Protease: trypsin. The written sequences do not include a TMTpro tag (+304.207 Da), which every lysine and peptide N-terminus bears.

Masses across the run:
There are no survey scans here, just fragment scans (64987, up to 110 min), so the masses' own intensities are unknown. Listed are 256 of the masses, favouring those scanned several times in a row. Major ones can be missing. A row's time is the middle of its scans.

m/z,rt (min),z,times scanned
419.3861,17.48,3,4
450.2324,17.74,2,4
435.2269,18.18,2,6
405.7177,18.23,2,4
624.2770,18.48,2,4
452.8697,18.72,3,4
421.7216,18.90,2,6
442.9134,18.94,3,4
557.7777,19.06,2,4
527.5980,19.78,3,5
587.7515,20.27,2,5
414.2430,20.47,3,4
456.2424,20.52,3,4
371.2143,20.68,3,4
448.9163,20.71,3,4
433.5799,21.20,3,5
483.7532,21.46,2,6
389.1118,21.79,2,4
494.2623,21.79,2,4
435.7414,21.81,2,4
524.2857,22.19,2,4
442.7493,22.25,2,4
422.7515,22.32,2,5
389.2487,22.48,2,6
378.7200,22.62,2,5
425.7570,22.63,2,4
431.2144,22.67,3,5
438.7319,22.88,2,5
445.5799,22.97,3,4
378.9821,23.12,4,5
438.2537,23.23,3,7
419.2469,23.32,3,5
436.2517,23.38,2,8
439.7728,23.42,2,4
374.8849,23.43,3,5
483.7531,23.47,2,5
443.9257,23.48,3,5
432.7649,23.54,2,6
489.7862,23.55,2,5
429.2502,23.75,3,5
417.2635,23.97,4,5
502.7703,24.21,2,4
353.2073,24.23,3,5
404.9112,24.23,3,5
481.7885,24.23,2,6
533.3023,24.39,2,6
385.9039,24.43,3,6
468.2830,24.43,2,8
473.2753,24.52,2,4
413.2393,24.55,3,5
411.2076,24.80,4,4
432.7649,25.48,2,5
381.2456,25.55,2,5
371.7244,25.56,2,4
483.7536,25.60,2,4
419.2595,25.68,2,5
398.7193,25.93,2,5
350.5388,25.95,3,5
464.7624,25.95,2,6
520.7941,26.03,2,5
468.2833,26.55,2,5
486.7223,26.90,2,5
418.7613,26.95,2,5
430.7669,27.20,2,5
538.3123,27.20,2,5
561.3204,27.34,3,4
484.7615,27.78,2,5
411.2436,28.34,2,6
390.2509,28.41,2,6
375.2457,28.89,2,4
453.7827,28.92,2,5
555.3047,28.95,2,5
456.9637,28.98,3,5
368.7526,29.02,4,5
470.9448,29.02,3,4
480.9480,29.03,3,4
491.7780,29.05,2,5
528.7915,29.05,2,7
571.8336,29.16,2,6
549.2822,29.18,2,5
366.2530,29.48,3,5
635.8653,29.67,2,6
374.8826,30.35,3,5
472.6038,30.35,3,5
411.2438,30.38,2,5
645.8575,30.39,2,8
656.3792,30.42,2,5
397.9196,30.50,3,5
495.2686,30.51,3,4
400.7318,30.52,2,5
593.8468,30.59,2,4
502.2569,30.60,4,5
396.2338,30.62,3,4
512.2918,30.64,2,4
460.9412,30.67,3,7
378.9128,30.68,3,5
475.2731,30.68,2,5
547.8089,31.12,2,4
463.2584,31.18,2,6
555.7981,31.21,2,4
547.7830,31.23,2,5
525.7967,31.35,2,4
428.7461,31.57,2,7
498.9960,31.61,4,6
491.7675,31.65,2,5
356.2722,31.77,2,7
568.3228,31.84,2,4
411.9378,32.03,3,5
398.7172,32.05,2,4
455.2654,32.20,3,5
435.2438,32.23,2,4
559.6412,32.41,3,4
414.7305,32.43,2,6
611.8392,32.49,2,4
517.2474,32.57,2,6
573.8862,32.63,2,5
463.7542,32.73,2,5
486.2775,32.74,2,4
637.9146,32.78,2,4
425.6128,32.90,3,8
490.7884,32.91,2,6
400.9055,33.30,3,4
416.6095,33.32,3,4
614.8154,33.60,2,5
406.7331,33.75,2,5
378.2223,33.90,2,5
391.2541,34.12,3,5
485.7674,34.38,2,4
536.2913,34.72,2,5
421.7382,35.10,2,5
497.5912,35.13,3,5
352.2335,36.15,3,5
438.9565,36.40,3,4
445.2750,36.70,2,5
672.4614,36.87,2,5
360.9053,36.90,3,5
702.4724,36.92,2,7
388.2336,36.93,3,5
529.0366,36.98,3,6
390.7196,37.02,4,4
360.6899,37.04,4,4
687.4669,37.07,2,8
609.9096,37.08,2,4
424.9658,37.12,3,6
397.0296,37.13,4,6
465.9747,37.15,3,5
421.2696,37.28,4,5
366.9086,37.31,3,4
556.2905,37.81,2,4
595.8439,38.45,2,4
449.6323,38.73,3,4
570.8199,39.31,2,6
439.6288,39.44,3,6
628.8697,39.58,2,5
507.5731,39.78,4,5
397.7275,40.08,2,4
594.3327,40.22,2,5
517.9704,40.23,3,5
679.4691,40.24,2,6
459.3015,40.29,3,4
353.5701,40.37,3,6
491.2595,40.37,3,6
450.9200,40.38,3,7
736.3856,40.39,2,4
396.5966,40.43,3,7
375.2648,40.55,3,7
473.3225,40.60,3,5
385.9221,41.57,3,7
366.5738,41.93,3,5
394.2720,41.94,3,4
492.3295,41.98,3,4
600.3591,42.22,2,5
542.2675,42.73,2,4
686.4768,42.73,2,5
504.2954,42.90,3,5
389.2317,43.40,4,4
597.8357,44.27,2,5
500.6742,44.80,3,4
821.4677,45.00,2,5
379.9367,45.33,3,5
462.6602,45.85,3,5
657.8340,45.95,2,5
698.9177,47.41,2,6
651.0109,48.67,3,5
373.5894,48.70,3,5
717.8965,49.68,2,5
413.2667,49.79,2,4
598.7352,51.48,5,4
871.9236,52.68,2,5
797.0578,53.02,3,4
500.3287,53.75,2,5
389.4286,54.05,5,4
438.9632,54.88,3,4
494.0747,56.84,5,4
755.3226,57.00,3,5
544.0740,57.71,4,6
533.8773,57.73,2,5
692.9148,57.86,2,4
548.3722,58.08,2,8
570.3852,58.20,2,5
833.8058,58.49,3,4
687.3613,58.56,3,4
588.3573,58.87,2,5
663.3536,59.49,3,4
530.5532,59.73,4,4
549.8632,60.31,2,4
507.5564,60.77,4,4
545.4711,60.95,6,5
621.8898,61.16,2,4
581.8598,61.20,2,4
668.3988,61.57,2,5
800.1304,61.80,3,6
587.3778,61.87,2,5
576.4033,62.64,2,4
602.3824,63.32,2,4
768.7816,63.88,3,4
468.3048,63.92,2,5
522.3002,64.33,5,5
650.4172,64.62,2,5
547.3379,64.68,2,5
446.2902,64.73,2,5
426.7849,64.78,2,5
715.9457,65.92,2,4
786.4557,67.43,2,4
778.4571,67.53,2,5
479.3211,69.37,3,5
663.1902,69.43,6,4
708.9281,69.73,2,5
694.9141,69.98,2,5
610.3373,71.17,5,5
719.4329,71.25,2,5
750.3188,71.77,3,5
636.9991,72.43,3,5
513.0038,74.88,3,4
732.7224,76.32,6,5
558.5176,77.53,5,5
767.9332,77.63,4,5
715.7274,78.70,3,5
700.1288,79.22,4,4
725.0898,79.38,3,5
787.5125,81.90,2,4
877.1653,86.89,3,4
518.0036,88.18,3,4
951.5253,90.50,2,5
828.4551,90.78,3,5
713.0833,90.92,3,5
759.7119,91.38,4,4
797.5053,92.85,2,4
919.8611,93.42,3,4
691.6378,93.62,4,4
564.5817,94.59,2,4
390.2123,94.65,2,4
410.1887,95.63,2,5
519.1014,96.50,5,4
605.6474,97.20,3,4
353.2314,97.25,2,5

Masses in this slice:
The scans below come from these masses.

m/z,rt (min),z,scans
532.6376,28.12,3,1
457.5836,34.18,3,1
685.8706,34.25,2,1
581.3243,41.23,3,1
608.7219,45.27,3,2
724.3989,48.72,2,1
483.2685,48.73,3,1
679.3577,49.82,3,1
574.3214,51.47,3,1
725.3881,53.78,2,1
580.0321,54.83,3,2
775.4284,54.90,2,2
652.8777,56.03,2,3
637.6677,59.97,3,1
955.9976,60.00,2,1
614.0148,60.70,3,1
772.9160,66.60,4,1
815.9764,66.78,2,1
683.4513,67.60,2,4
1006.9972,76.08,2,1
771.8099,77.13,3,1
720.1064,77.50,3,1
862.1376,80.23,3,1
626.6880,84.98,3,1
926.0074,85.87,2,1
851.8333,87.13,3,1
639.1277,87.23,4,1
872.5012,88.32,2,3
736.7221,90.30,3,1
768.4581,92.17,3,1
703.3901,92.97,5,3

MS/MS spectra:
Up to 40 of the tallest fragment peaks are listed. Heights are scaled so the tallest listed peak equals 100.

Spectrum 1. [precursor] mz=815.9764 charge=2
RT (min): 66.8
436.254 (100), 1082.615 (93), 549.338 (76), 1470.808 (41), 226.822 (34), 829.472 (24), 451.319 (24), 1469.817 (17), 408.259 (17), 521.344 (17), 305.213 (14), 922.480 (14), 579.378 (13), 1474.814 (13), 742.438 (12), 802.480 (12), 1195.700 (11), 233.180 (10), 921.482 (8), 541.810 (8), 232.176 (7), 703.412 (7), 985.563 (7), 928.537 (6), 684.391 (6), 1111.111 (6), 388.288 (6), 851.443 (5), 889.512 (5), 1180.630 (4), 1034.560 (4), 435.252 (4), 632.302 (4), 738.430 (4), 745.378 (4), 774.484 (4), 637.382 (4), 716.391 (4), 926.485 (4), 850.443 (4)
Proposed peptide: MIPGVSYQK (high, 99%)
Peak annotations: 305.213 (cleaved tag); 408.259 (a1); 436.254 (b1); 451.319 (y1); 521.344 (a2); 541.810 (y7²⁺); 549.338 (b2); 579.378 (y2); 632.302 (internal PGVSYQ); 703.412 (b4); 742.438 (y3); 774.484 (a5); 802.480 (b5); 829.472 (y4); 889.512 (b6); 928.537 (y5); 985.563 (y6); 1034.560 (b7-H2O); 1082.615 (y7); 1180.630 (b8); 1195.700 (y8)

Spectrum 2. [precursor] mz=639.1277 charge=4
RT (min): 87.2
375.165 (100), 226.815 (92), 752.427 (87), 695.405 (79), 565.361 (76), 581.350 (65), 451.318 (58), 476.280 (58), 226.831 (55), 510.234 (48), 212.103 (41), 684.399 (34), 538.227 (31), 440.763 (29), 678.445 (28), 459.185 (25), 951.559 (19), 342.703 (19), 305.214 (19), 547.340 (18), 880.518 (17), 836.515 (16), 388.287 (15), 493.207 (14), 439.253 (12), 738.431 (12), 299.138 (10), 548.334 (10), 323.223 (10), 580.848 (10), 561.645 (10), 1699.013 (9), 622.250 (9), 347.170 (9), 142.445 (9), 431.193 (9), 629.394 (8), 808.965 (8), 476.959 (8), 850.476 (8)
Proposed peptide: ELHPVAPLLDNLTSALNK (high, 99%)
Peak annotations: 305.214 (cleaved tag); 342.703 (b3²⁺); 439.253 (internal PLLD); 440.763 (b5²⁺); 451.318 (y1); 476.280 (b6²⁺); 547.340 (b2); 548.334 (y2-NH3); 565.361 (y2); 581.350 (b8²⁺); 678.445 (y3); 684.399 (b3); 695.405 (b10²⁺); 752.427 (b11²⁺); 808.965 (b12²⁺); 836.515 (y5); 880.518 (b5); 951.559 (b6)

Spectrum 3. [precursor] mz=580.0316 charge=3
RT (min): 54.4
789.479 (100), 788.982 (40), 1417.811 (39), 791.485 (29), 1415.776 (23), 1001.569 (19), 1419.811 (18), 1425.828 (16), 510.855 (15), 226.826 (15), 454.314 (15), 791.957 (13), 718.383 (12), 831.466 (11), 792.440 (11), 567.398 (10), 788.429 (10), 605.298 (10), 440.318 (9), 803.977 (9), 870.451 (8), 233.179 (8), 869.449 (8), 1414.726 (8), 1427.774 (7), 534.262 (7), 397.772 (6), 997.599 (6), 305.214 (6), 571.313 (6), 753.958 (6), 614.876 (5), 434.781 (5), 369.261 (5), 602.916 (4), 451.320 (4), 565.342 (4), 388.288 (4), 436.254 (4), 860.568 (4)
Proposed peptide: KGIILAGGSGTR (high, 99%)
Peak annotations: 305.214 (cleaved tag); 369.261 (b1²⁺); 397.772 (b2²⁺); 454.314 (b3²⁺); 510.855 (b4²⁺); 534.262 (y6); 567.398 (b5²⁺); 602.916 (b6²⁺); 605.298 (y7); 718.383 (y8); 831.466 (y9); 1001.569 (y11)

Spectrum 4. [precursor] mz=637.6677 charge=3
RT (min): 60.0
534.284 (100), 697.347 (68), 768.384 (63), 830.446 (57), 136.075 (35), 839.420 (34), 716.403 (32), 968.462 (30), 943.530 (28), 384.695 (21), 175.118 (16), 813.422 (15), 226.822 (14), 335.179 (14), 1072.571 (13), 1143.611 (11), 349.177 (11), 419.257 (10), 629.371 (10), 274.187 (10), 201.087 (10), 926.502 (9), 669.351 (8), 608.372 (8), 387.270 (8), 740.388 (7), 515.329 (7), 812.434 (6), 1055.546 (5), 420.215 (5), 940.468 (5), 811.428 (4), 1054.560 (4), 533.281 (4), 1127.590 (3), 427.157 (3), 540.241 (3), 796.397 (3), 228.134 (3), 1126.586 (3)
Proposed peptide: NDYAAELNSNQLVR (high, 99%)
Peak annotations: 136.075 (imm(Y)); 175.118 (y1); 201.087 (internal AE); 228.134 (internal LN); 274.187 (y2); 387.270 (y3); 419.257 (b1); 515.329 (y4); 534.284 (b2); 629.371 (y5); 669.351 (a3); 697.347 (b3); 716.403 (y6); 740.388 (a4); 768.384 (b4); 811.428 (a5); 812.434 (y7-H2O); 813.422 (y7-NH3); 830.446 (y7); 839.420 (b5); 926.502 (y8-NH3); 940.468 (a6); 943.530 (y8); 968.462 (b6); 1054.560 (y9-H2O); 1055.546 (y9-NH3); 1072.571 (y9); 1126.586 (y10-NH3); 1127.590 (y10-NH3 iso1); 1143.611 (y10)

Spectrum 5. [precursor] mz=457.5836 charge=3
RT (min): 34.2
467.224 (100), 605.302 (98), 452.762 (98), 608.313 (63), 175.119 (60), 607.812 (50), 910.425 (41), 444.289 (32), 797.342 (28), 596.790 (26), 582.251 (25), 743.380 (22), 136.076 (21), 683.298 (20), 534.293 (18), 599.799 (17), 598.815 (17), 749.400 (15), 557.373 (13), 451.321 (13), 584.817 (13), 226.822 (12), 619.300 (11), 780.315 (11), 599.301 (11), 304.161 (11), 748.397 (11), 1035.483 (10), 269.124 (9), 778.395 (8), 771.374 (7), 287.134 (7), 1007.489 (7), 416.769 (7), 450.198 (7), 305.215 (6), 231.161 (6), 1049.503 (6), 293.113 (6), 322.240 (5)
Proposed peptide: RLNTDYER (high, 99%)
Peak annotations: 136.076 (imm(Y)); 175.119 (y1); 231.161 (b1²⁺); 287.134 (y2-NH3); 293.113 (internal YE); 304.161 (y2); 305.215 (cleaved tag); 450.198 (y3-NH3); 452.762 (b5²⁺); 467.224 (y3); 534.293 (b6²⁺); 557.373 (b2-NH3); 582.251 (y4); 598.815 (b7²⁺); 683.298 (y5); 780.315 (y6-NH3); 797.342 (y6); 910.425 (y7)

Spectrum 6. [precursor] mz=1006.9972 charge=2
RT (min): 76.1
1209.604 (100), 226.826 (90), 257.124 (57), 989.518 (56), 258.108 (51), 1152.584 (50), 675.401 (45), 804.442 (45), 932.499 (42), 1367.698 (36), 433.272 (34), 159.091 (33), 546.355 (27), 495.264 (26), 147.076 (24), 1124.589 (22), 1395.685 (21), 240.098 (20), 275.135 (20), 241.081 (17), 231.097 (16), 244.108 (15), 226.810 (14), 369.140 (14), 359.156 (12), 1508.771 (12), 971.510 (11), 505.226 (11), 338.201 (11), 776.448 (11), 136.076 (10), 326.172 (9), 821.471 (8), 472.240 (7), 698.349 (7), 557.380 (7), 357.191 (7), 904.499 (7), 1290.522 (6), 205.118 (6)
Proposed peptide: QLEEQGYGWLTEQQ (high, 99%)
Peak annotations: 136.076 (imm(Y)); 147.076 (y1); 159.091 (imm(W)); 231.097 (internal TE); 244.108 (internal GW); 257.124 (y2-H2O); 258.108 (y2-NH3); 275.135 (y2); 357.191 (internal GWL); 359.156 (internal TEQ); 433.272 (b1); 472.240 (internal LTEQ); 505.226 (y4); 546.355 (b2); 675.401 (b3); 776.448 (a4); 804.442 (b4); 904.499 (a5); 932.499 (b5); 971.510 (b6-H2O); 989.518 (b6); 1124.589 (a7); 1152.584 (b7); 1209.604 (b8); 1367.698 (a9); 1395.685 (b9); 1508.771 (b10)

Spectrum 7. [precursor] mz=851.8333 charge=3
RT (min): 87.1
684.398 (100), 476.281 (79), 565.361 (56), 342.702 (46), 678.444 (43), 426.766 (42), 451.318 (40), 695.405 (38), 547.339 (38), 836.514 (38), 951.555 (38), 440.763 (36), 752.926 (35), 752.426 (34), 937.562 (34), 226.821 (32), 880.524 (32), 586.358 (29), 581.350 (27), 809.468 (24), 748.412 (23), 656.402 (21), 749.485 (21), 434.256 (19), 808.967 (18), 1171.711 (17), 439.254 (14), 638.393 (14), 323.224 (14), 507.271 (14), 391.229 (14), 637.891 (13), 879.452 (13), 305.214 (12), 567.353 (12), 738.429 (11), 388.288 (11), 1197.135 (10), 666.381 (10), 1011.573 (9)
Same neutral mass as scan 2, in a different charge state and at about the same time. Recurring here: that scan's b8²⁺, b10²⁺, b11²⁺, b12²⁺, y1, y2, y3 and y5.
Proposed peptide: ELHPVAPLLDNLTSALNK (high, 99%)
Peak annotations: 305.214 (cleaved tag); 342.702 (b3²⁺); 391.229 (b4²⁺); 434.256 (b1); 439.254 (internal PLLD); 440.763 (b5²⁺); 451.318 (y1); 476.281 (b6²⁺); 547.339 (b2); 565.361 (y2); 581.350 (b8²⁺); 637.891 (b9²⁺); 638.393 (b9²⁺ iso1); 656.402 (a3); 666.381 (internal PLLDNL); 678.444 (y3); 684.398 (b3); 695.405 (b10²⁺); 749.485 (y4); 752.426 (b11²⁺); 752.926 (b11²⁺ iso1); 808.967 (b12²⁺); 809.468 (b12²⁺ iso1); 836.514 (y5); 880.524 (b5); 937.562 (y6); 951.555 (b6)

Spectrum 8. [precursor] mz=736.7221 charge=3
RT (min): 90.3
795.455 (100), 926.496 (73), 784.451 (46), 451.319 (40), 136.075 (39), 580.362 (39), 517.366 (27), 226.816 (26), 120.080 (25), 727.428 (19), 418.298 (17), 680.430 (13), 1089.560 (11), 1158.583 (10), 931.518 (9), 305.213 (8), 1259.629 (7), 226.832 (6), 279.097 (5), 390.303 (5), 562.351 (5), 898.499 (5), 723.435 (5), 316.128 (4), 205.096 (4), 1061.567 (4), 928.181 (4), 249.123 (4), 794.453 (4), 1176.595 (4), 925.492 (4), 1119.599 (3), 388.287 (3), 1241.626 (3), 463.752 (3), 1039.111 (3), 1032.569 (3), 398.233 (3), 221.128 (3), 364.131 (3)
Proposed peptide: LVYDMYSTFGFEK (high, 99%)
Peak annotations: 120.080 (imm(F)); 136.075 (imm(Y)); 205.096 (internal FG); 221.128 (internal TF-CO); 249.123 (internal TF); 279.097 (internal YD); 305.213 (cleaved tag); 390.303 (a1); 418.298 (b1); 451.319 (y1); 517.366 (b2); 562.351 (y2-H2O); 580.362 (y2); 680.430 (b3); 727.428 (y3); 784.451 (y4); 795.455 (b4); 898.499 (a5); 926.496 (b5); 931.518 (y5); 1032.569 (y6); 1061.567 (a6); 1089.560 (b6); 1119.599 (y7); 1158.583 (b7-H2O); 1176.595 (b7); 1259.629 (b8-H2O)

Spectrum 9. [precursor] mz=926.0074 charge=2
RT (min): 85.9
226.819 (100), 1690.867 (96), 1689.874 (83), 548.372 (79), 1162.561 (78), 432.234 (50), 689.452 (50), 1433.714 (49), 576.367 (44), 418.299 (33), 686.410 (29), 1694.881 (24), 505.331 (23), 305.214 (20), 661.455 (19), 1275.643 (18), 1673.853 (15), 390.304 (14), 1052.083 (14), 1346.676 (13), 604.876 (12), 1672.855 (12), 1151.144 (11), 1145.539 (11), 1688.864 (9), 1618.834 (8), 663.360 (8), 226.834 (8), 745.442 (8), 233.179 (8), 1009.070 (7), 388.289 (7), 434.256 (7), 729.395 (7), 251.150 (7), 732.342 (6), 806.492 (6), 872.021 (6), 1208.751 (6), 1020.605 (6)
Proposed peptide: LSALPSFVQGDAWR (high, 99%)
Peak annotations: 305.214 (cleaved tag); 390.304 (a1); 418.299 (b1); 432.234 (y3); 505.331 (b2); 548.372 (a3); 576.367 (b3); 661.455 (a4); 689.452 (b4); 732.342 (y6); 1020.605 (b7); 1145.539 (y10-NH3); 1162.561 (y10); 1275.643 (y11); 1346.676 (y12); 1433.714 (y13)

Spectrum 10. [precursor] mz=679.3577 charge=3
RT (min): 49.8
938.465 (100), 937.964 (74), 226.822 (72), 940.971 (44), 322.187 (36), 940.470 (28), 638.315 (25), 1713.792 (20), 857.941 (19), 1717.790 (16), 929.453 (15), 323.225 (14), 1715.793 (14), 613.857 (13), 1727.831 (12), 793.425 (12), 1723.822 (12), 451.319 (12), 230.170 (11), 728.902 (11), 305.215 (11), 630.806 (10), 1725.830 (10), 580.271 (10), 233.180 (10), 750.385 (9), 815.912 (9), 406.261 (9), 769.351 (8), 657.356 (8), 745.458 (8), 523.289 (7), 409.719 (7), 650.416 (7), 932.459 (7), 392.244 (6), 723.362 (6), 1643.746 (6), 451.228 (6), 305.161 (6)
Proposed peptide: TMGEAKTEEEFR (high, 99%)
Peak annotations: 305.161 (y2-NH3); 305.215 (cleaved tag); 322.187 (y2); 406.261 (b1); 451.228 (y3); 580.271 (y4); 613.857 (b6²⁺); 657.356 (y8²⁺); 723.362 (b4); 728.902 (b8²⁺); 750.385 (y10²⁺); 793.425 (b9²⁺); 815.912 (y11²⁺); 857.941 (b10²⁺)

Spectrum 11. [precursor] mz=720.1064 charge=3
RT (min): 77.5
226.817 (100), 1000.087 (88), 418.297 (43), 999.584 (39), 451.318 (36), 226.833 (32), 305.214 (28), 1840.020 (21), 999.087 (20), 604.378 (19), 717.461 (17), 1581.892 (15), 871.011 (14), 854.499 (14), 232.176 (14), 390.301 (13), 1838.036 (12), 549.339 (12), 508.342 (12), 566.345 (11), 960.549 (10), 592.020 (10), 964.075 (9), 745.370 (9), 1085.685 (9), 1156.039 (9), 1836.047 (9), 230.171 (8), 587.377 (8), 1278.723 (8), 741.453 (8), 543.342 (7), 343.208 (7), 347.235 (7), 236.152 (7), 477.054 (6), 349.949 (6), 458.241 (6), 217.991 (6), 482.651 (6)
Proposed peptide: IWIENLSKDK (high, 99%)
Peak annotations: 305.214 (cleaved tag); 390.301 (a1); 418.297 (b1); 451.318 (y1); 543.342 (y4²⁺); 566.345 (y2); 604.378 (b2); 717.461 (b3); 854.499 (b9²⁺); 871.011 (y9²⁺); 960.549 (b5); 1085.685 (y4)

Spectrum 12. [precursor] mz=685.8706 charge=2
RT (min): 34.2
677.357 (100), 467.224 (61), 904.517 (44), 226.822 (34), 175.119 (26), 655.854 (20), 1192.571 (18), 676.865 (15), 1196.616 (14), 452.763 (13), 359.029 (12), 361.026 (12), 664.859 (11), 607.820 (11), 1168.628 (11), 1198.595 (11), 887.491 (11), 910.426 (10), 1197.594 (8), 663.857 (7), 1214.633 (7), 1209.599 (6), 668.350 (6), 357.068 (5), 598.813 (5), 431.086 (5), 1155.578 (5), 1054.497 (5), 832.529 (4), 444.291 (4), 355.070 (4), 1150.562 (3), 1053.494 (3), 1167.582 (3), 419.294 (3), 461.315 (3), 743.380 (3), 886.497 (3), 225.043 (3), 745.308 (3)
Same neutral mass as scan 5, at another charge and at about the same time. The peaks in common include that scan's b5²⁺, b7²⁺, y1, y3 and y7.
Proposed peptide: RLNTDYER (low, 60%)
Peak annotations: 175.119 (y1); 452.763 (b5²⁺); 461.315 (b1); 467.224 (y3); 598.813 (b7²⁺); 676.865 (parent-H2O²⁺); 677.357 (parent-NH3²⁺); 886.497 (b5-H2O); 887.491 (b5-NH3); 904.517 (b5); 910.426 (y7); 1168.628 (a7); 1196.616 (b7)

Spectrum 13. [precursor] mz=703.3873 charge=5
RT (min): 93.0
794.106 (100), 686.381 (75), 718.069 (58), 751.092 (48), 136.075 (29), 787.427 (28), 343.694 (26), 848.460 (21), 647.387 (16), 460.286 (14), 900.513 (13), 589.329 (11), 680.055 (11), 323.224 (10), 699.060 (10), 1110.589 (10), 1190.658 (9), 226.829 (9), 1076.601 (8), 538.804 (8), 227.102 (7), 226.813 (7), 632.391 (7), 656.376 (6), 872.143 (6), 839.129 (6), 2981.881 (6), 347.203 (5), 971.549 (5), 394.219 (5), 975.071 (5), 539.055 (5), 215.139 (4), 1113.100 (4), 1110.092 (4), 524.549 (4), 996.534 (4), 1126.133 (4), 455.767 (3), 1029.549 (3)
Proposed peptide: no reliable match

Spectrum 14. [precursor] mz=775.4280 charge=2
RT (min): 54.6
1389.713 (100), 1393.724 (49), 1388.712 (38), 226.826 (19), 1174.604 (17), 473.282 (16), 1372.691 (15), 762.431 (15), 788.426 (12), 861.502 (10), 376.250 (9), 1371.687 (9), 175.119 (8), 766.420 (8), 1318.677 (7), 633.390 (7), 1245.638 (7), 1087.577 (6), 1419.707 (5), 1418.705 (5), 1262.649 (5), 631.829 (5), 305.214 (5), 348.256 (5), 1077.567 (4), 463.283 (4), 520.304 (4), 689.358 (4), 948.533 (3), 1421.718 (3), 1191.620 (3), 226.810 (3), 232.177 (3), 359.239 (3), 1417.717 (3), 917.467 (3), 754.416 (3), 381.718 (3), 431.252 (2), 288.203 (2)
Proposed peptide: ASGLEVSENAIR (high, 99%)
Peak annotations: 175.119 (y1); 288.203 (y2); 305.214 (cleaved tag); 348.256 (a1); 359.239 (y3); 376.250 (b1); 463.283 (b2); 473.282 (y4); 520.304 (b3); 633.390 (b4); 689.358 (y6); 762.431 (b5); 766.420 (parent-H2O²⁺); 788.426 (y7); 861.502 (b6); 917.467 (y8); 948.533 (b7); 1077.567 (b8); 1087.577 (y10); 1174.604 (y11); 1191.620 (b9); 1245.638 (b10-NH3); 1262.649 (b10)

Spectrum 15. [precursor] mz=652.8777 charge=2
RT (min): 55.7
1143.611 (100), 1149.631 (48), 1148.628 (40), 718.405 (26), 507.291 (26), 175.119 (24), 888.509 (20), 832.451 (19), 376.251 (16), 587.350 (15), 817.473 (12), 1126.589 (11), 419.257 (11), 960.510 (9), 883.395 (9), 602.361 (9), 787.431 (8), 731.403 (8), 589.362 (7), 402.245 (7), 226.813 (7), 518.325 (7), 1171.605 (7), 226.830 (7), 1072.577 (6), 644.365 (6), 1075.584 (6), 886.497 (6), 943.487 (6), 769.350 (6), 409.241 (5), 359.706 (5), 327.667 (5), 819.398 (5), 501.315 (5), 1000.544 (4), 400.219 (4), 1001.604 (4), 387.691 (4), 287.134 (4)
Proposed peptide: NVAEVALER (high, 99%)
Peak annotations: 175.119 (y1); 287.134 (y2-NH3); 400.219 (y3-NH3); 419.257 (b1); 518.325 (b2); 587.350 (y5); 589.362 (b3); 644.365 (parent-NH3²⁺); 718.405 (b4); 787.431 (y7); 817.473 (b5); 886.497 (y8); 888.509 (b6)

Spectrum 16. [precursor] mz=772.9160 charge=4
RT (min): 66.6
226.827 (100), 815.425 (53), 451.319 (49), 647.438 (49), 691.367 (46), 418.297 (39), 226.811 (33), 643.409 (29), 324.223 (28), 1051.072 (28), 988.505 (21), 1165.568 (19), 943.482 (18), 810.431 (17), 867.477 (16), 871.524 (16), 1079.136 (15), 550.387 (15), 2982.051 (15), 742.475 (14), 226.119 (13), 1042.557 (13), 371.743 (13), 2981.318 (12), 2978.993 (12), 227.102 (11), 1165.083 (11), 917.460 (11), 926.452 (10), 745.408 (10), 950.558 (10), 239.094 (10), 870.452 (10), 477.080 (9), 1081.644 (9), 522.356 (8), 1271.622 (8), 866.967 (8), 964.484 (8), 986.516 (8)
Proposed peptide: NTGNPQ[+0.9840]APGTLIGASRDEDELPVK (fairly high, 85%)
Peak annotations: 226.119 (internal APG); 324.223 (y3²⁺); 451.319 (y1); 550.387 (y2); 647.438 (y3); 691.367 (b4); 810.431 (y12²⁺); 866.967 (y13²⁺); 867.477 (y13²⁺ iso1); 917.460 (b6); 988.505 (b7); 1042.557 (y17-NH3²⁺); 1051.072 (y17²⁺)

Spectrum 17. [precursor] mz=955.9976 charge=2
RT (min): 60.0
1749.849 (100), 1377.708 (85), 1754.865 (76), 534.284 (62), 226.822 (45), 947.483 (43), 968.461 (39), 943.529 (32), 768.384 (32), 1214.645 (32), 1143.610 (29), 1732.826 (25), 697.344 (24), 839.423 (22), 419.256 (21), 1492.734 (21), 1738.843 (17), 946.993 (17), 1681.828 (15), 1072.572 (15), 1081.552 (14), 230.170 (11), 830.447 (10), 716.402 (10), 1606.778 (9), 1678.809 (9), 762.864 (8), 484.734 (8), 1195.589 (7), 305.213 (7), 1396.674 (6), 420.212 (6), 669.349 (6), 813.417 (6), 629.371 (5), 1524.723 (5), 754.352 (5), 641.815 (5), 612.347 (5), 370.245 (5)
Same neutral mass as scan 4, at another charge and at about the same time. The peaks in common include scan 4's b5, b6, y5, y6, y7, y8, y9 and y10.
Proposed peptide: NDYAAELNSNQLVR (high, 99%)
Peak annotations: 305.213 (cleaved tag); 370.245 (y3-NH3); 419.256 (b1); 534.284 (b2); 612.347 (y5-NH3); 629.371 (y5); 669.349 (a3); 697.344 (b3); 716.402 (y6); 768.384 (b4); 813.417 (y7-NH3); 830.447 (y7); 839.423 (b5); 943.529 (y8); 946.993 (parent-H2O²⁺); 947.483 (parent-NH3²⁺); 968.461 (b6); 1072.572 (y9); 1081.552 (b7); 1143.610 (y10); 1195.589 (b8); 1214.645 (y11); 1377.708 (y12); 1396.674 (b10); 1492.734 (y13); 1524.723 (b11)

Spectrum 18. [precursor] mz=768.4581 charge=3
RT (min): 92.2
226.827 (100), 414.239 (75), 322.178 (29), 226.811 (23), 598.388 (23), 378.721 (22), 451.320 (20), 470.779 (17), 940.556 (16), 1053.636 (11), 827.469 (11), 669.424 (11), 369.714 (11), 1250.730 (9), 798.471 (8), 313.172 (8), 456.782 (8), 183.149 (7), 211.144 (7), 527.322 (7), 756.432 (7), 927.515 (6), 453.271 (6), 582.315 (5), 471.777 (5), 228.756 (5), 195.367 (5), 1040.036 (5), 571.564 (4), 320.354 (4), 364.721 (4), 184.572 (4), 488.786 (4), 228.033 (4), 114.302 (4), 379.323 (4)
Proposed peptide: NHSIALIPLIEEAFK (high, 99%)
Peak annotations: 183.149 (internal IP-CO); 211.144 (internal IP); 313.172 (b3-H2O²⁺); 322.178 (b3²⁺); 369.714 (b4-H2O²⁺); 378.721 (b4²⁺); 414.239 (b5²⁺); 451.320 (y1); 453.271 (internal PLIE); 470.779 (b6²⁺); 527.322 (b7²⁺); 582.315 (internal PLIEE); 598.388 (y2); 669.424 (y3); 756.432 (b4); 798.471 (y4); 827.469 (b5); 927.515 (y5); 940.556 (b6); 1053.636 (b7); 1250.730 (y8)

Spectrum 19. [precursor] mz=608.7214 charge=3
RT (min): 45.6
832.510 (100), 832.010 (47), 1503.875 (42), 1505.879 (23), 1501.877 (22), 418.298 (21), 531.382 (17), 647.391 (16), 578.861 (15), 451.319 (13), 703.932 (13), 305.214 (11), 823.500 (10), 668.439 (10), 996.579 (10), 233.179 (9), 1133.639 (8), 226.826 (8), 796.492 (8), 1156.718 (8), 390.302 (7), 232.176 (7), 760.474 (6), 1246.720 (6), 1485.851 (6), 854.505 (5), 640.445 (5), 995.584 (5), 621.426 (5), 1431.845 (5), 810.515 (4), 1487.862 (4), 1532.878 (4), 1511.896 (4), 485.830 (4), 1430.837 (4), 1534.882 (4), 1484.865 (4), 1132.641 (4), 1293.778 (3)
Proposed peptide: LLHGESKK (high, 99%)
Peak annotations: 305.214 (cleaved tag); 390.302 (a1); 418.298 (b1); 451.319 (y1); 485.830 (y3²⁺); 531.382 (b2); 578.861 (y5²⁺); 640.445 (a3); 647.391 (y6²⁺); 668.439 (b3); 703.932 (y7²⁺); 854.505 (b5); 1156.718 (y5); 1293.778 (y6)

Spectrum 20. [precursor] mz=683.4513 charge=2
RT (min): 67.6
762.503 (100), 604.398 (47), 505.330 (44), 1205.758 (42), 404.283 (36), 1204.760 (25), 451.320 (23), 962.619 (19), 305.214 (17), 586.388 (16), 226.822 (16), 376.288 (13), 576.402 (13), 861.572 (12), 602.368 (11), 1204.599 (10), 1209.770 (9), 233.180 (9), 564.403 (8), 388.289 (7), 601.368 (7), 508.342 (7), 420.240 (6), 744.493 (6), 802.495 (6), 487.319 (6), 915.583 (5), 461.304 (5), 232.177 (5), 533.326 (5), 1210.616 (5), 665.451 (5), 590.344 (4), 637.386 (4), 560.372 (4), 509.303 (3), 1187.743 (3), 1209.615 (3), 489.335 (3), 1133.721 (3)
Proposed peptide: VTVPTLK (high, 99%)
Peak annotations: 305.214 (cleaved tag); 376.288 (a1); 404.283 (b1); 451.320 (y1); 487.319 (b2-H2O); 505.330 (b2); 564.403 (y2); 576.402 (a3); 586.388 (b3-H2O); 604.398 (b3); 665.451 (y3); 744.493 (y4-H2O); 762.503 (y4); 802.495 (b5); 861.572 (y5); 915.583 (b6); 962.619 (y6)

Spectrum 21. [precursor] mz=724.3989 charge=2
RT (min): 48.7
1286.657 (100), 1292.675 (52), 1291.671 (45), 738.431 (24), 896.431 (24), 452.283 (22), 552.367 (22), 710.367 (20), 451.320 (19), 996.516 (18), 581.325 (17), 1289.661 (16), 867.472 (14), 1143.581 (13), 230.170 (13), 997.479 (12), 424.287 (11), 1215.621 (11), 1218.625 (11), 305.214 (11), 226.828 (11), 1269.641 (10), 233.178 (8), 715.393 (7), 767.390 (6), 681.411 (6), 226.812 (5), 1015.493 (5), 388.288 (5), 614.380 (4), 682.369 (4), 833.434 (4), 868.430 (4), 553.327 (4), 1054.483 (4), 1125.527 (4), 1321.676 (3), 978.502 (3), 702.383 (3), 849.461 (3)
Proposed peptide: FEEGETK (high, 99%)
Peak annotations: 305.214 (cleaved tag); 424.287 (a1); 451.320 (y1); 452.283 (b1); 552.367 (y2); 553.327 (a2); 581.325 (b2); 681.411 (y3); 682.369 (a3); 710.367 (b3); 715.393 (parent-H2O²⁺); 738.431 (y4); 767.390 (b4); 849.461 (y5-H2O); 867.472 (y5); 896.431 (b5); 978.502 (y6-H2O); 996.516 (y6); 997.479 (b6)

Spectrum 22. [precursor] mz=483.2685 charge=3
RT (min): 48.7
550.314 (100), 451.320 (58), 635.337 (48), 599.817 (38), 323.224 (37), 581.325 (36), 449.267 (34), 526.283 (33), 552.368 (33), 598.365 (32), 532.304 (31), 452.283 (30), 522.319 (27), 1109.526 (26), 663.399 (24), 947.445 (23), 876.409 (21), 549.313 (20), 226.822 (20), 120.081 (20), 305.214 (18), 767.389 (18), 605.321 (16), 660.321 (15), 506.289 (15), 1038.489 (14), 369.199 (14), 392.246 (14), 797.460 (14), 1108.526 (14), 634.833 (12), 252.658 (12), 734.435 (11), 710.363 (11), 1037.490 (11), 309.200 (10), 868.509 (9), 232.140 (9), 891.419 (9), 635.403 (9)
The same neutral mass as scan 21, at another charge and at about the same time. Shared peaks include scan 21's b1, b2, b3, b4, y1 and y2.
Proposed peptide: FEEGETK (high, 99%)
Peak annotations: 120.081 (imm(F)); 305.214 (cleaved tag); 451.320 (y1); 452.283 (b1); 552.368 (y2); 581.325 (b2); 663.399 (y3-H2O); 710.363 (b3); 767.389 (b4)

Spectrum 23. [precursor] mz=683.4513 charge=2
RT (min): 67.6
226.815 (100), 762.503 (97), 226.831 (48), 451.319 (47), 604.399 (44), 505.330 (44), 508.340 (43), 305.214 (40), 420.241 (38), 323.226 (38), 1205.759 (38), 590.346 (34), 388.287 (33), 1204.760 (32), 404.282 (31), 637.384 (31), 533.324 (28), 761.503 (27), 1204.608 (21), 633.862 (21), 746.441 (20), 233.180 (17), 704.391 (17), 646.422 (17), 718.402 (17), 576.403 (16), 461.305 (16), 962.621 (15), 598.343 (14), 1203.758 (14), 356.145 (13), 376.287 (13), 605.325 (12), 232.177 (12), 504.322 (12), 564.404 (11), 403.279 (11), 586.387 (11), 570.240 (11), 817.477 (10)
Same precursor as scan 20 and at about the same time. Shared peaks include scan 20's b1, b2, b3, y1, y2, y4 and y6.
Proposed peptide: VTVPTLK (high, 98%)
Peak annotations: 305.214 (cleaved tag); 376.287 (a1); 404.282 (b1); 451.319 (y1); 505.330 (b2); 564.404 (y2); 576.403 (a3); 586.387 (b3-H2O); 604.399 (b3); 762.503 (y4); 962.621 (y6)

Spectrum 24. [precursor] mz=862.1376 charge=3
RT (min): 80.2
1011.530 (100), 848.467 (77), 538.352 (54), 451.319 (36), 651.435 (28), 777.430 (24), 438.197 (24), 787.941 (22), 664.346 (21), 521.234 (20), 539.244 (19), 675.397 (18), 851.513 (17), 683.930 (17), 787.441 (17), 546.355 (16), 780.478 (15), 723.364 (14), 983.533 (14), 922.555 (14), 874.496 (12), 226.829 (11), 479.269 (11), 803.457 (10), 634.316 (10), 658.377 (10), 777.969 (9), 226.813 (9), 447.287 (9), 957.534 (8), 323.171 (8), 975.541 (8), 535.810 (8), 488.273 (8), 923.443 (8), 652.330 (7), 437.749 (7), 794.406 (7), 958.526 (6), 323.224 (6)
Proposed peptide: TEELAYPPQDTLAAELSK (high, 99%)
Peak annotations: 323.171 (internal PPQ); 438.197 (internal PPQD); 451.319 (y1); 538.352 (y2); 539.244 (internal PPQDT); 651.435 (y3); 652.330 (internal PPQDTL); 664.346 (b3); 777.430 (b4); 780.478 (y4); 787.441 (y12²⁺); 787.941 (y12²⁺ iso1); 848.467 (b5); 851.513 (y5); 922.555 (y6); 983.533 (a6); 1011.530 (b6)

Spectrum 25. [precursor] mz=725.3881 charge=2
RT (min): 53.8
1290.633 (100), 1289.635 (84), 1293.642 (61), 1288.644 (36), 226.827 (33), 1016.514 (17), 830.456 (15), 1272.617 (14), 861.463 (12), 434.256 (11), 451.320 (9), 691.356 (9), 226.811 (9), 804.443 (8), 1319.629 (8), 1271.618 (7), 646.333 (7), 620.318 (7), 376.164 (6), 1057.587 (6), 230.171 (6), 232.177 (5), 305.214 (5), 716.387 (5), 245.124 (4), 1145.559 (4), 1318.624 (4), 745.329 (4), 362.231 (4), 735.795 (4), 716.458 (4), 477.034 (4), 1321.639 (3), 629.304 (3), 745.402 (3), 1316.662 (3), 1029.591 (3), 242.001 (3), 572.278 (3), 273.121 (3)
Proposed peptide: EGEALGPVMSR (high, 99%)
Peak annotations: 245.124 (y2-NH3); 305.214 (cleaved tag); 376.164 (y3-NH3); 434.256 (b1); 572.278 (y5-NH3); 620.318 (b3); 629.304 (y6-NH3); 646.333 (y6); 691.356 (b4); 716.387 (parent-H2O²⁺); 804.443 (b5); 830.456 (y8); 861.463 (b6); 1016.514 (y10); 1029.591 (a8); 1057.587 (b8)

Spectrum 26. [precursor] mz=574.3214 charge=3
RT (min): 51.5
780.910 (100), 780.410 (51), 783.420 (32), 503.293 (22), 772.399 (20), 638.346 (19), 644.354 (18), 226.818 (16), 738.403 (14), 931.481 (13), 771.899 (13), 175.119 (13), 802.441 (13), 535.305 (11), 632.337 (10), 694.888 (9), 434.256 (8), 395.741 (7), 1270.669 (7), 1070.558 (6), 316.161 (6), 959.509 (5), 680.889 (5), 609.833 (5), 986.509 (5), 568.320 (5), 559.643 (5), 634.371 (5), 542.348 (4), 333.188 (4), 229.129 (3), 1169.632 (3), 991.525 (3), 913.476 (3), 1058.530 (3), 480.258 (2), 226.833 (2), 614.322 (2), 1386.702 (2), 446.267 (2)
Proposed peptide: ETVREGLEGISAR (high, 99%)
Peak annotations: 175.119 (y1); 229.129 (y2-NH3); 316.161 (y3-NH3); 333.188 (y3); 395.741 (b4²⁺); 434.256 (b1); 446.267 (y4); 480.258 (b6-NH3²⁺); 503.293 (y5); 535.305 (b2); 568.320 (parent-H2O³⁺); 609.833 (b8²⁺); 614.322 (y6-H2O); 632.337 (y6); 634.371 (b3); 638.346 (b9²⁺); 644.354 (y12²⁺); 694.888 (b10²⁺); 738.403 (b11²⁺); 802.441 (y8); 913.476 (y9-H2O); 931.481 (y9); 959.509 (b6-NH3); 1070.558 (y10-NH3); 1169.632 (y11-NH3); 1270.669 (y12-NH3)

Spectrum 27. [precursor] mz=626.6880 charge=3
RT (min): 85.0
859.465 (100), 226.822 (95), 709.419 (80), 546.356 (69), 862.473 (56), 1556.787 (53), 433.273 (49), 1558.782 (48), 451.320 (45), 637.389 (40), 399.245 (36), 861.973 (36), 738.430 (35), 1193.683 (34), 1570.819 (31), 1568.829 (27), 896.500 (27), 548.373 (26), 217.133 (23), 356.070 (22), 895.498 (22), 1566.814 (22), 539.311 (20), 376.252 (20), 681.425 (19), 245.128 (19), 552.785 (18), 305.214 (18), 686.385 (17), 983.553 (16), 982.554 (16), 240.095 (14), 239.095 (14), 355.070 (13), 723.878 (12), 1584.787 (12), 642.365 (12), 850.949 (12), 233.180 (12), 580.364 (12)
Proposed peptide: QLYWPFTGEK picked at isotope +1 (low, 50%); or QIYWPFTGEK picked at isotope +1 (low, 50%)
Peak annotations (first sequence): 305.214 (cleaved tag); 433.273 (b1); 451.320 (y1); 546.356 (b2); 580.364 (y2); 637.389 (y3); 681.425 (a3); 709.419 (b3); 738.430 (y4); 895.498 (b4); 896.500 (b4 iso1); 982.554 (y6); 983.553 (y6 iso1)

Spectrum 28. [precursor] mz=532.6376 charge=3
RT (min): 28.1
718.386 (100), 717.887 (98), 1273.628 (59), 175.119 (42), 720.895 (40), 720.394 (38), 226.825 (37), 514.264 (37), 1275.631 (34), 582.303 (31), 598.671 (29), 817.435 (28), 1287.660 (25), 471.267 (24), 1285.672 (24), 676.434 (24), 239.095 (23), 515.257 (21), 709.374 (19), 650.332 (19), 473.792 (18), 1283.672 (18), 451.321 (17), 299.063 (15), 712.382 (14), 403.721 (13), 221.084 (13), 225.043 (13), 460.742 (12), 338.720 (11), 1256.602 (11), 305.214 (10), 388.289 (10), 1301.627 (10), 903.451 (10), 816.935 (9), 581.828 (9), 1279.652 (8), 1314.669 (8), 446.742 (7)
Proposed peptide: ETDRNPQK (fairly high, 90%)
Peak annotations: 305.214 (cleaved tag); 338.720 (y3²⁺); 403.721 (b4²⁺); 451.321 (y1); 460.742 (b5²⁺); 473.792 (y5²⁺); 581.828 (y7²⁺); 650.332 (b3); 676.434 (y3); 903.451 (b5-NH3)

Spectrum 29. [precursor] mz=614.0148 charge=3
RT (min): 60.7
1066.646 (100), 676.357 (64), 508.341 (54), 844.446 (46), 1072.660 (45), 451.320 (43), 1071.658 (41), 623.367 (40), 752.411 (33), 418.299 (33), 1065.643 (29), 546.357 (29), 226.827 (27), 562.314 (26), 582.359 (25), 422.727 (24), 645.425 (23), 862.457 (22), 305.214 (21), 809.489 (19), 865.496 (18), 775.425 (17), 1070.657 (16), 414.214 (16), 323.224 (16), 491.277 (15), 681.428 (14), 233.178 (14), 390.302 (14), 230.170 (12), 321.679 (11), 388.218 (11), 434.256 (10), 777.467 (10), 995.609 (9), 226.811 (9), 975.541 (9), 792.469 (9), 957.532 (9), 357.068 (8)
Proposed peptide: EGANVSIIEN[+0.9840]GK (high, 99%)
Peak annotations: 305.214 (cleaved tag); 434.256 (b1); 451.320 (y1); 491.277 (b2); 508.341 (y2); 562.314 (b3); 623.367 (y3); 676.357 (b4); 752.411 (y4); 775.425 (b5); 844.446 (b6-H2O); 862.457 (b6); 865.496 (y5); 957.532 (b7-H2O); 975.541 (b7)

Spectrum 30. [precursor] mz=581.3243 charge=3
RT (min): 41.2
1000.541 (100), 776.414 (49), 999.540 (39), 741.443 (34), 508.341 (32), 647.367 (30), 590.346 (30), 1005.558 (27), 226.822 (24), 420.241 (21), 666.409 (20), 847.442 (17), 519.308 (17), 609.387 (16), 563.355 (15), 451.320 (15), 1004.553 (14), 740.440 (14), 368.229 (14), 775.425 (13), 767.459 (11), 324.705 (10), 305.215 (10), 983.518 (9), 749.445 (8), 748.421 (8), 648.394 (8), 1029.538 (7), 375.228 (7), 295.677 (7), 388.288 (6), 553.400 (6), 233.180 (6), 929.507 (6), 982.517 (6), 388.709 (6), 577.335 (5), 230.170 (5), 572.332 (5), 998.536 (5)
Proposed peptide: DVAGQ[+0.9840]AQTGTGK (high, 98%)
Peak annotations: 305.215 (cleaved tag); 324.705 (y4-H2O²⁺); 375.228 (y5-H2O²⁺); 420.241 (b1); 451.320 (y1); 508.341 (y2); 519.308 (b2); 572.332 (b3-H2O); 590.346 (b3); 609.387 (y3); 647.367 (b4); 648.394 (y4-H2O); 666.409 (y4); 749.445 (y5-H2O); 767.459 (y5); 776.414 (b5); 847.442 (b6)

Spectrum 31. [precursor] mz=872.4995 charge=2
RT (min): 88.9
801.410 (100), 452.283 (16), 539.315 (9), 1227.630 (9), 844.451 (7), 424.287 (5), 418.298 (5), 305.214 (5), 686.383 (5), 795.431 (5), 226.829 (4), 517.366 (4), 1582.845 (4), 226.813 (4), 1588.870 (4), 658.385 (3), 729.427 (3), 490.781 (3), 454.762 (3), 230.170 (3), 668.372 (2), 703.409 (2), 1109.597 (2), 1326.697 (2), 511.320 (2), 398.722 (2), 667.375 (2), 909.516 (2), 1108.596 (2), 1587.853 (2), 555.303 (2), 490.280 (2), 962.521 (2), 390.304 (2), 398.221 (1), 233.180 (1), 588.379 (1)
Proposed peptide: LVDFDYVHK (very low, 30%)
Peak annotations: 305.214 (cleaved tag); 390.304 (a1); 418.298 (b1); 517.366 (b2); 588.379 (y2); 1227.630 (y7); 1326.697 (y8)
Looks chimeric with: FSQQIAELMVQAADSTKH, 3+, precursor 871.47. Ions: 539.315 (b2); 667.375 (b3); 795.431 (b4); 962.521 (y6); 1108.596 (b7)

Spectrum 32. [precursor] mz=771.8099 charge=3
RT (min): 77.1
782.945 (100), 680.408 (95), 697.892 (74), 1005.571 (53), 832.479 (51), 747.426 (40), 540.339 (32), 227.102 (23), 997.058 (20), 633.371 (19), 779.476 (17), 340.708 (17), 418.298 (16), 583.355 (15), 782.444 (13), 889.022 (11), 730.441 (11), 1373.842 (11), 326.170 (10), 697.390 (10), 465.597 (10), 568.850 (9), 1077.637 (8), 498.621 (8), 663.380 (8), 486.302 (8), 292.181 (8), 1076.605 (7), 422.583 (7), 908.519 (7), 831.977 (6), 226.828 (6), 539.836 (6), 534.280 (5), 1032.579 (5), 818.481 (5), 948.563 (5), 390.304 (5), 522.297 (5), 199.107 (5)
Proposed peptide: LPSQPLPIIGSGKIER (low, 60%)
Peak annotations: 390.304 (a1); 418.298 (b1); 730.441 (b4); 948.563 (y15²⁺); 1373.842 (y10)

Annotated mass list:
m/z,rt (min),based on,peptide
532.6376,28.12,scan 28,ETDRNPQK
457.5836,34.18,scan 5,RLNTDYER
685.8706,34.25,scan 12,RLNTDYER (uncertain)
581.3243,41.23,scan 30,DVAGQ[+0.9840]AQTGTGK
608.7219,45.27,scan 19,LLHGESKK
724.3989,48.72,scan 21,FEEGETK
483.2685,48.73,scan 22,FEEGETK
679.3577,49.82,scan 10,TMGEAKTEEEFR
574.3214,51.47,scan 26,ETVREGLEGISAR
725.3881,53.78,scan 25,EGEALGPVMSR
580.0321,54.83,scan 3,KGIILAGGSGTR
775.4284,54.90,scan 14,ASGLEVSENAIR
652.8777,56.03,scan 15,NVAEVALER
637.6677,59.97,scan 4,NDYAAELNSNQLVR
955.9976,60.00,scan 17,NDYAAELNSNQLVR
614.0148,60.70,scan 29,EGANVSIIEN[+0.9840]GK
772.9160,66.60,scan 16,NTGNPQ[+0.9840]APGTLIGASRDEDELPVK
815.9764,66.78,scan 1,MIPGVSYQK
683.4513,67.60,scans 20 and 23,VTVPTLK
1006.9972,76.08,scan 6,QLEEQGYGWLTEQQ
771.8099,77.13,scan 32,LPSQPLPIIGSGKIER (uncertain)
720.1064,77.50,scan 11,IWIENLSKDK
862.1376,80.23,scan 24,TEELAYPPQDTLAAELSK
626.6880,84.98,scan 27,QLYWPFTGEK picked at isotope +1 (I or L uncertain)
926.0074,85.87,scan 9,LSALPSFVQGDAWR
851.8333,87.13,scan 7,ELHPVAPLLDNLTSALNK
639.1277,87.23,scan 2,ELHPVAPLLDNLTSALNK
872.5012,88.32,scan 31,LVDFDYVHK (only a guess)
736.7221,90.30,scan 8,LVYDMYSTFGFEK
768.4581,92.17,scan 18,NHSIALIPLIEEAFK
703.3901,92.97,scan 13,no label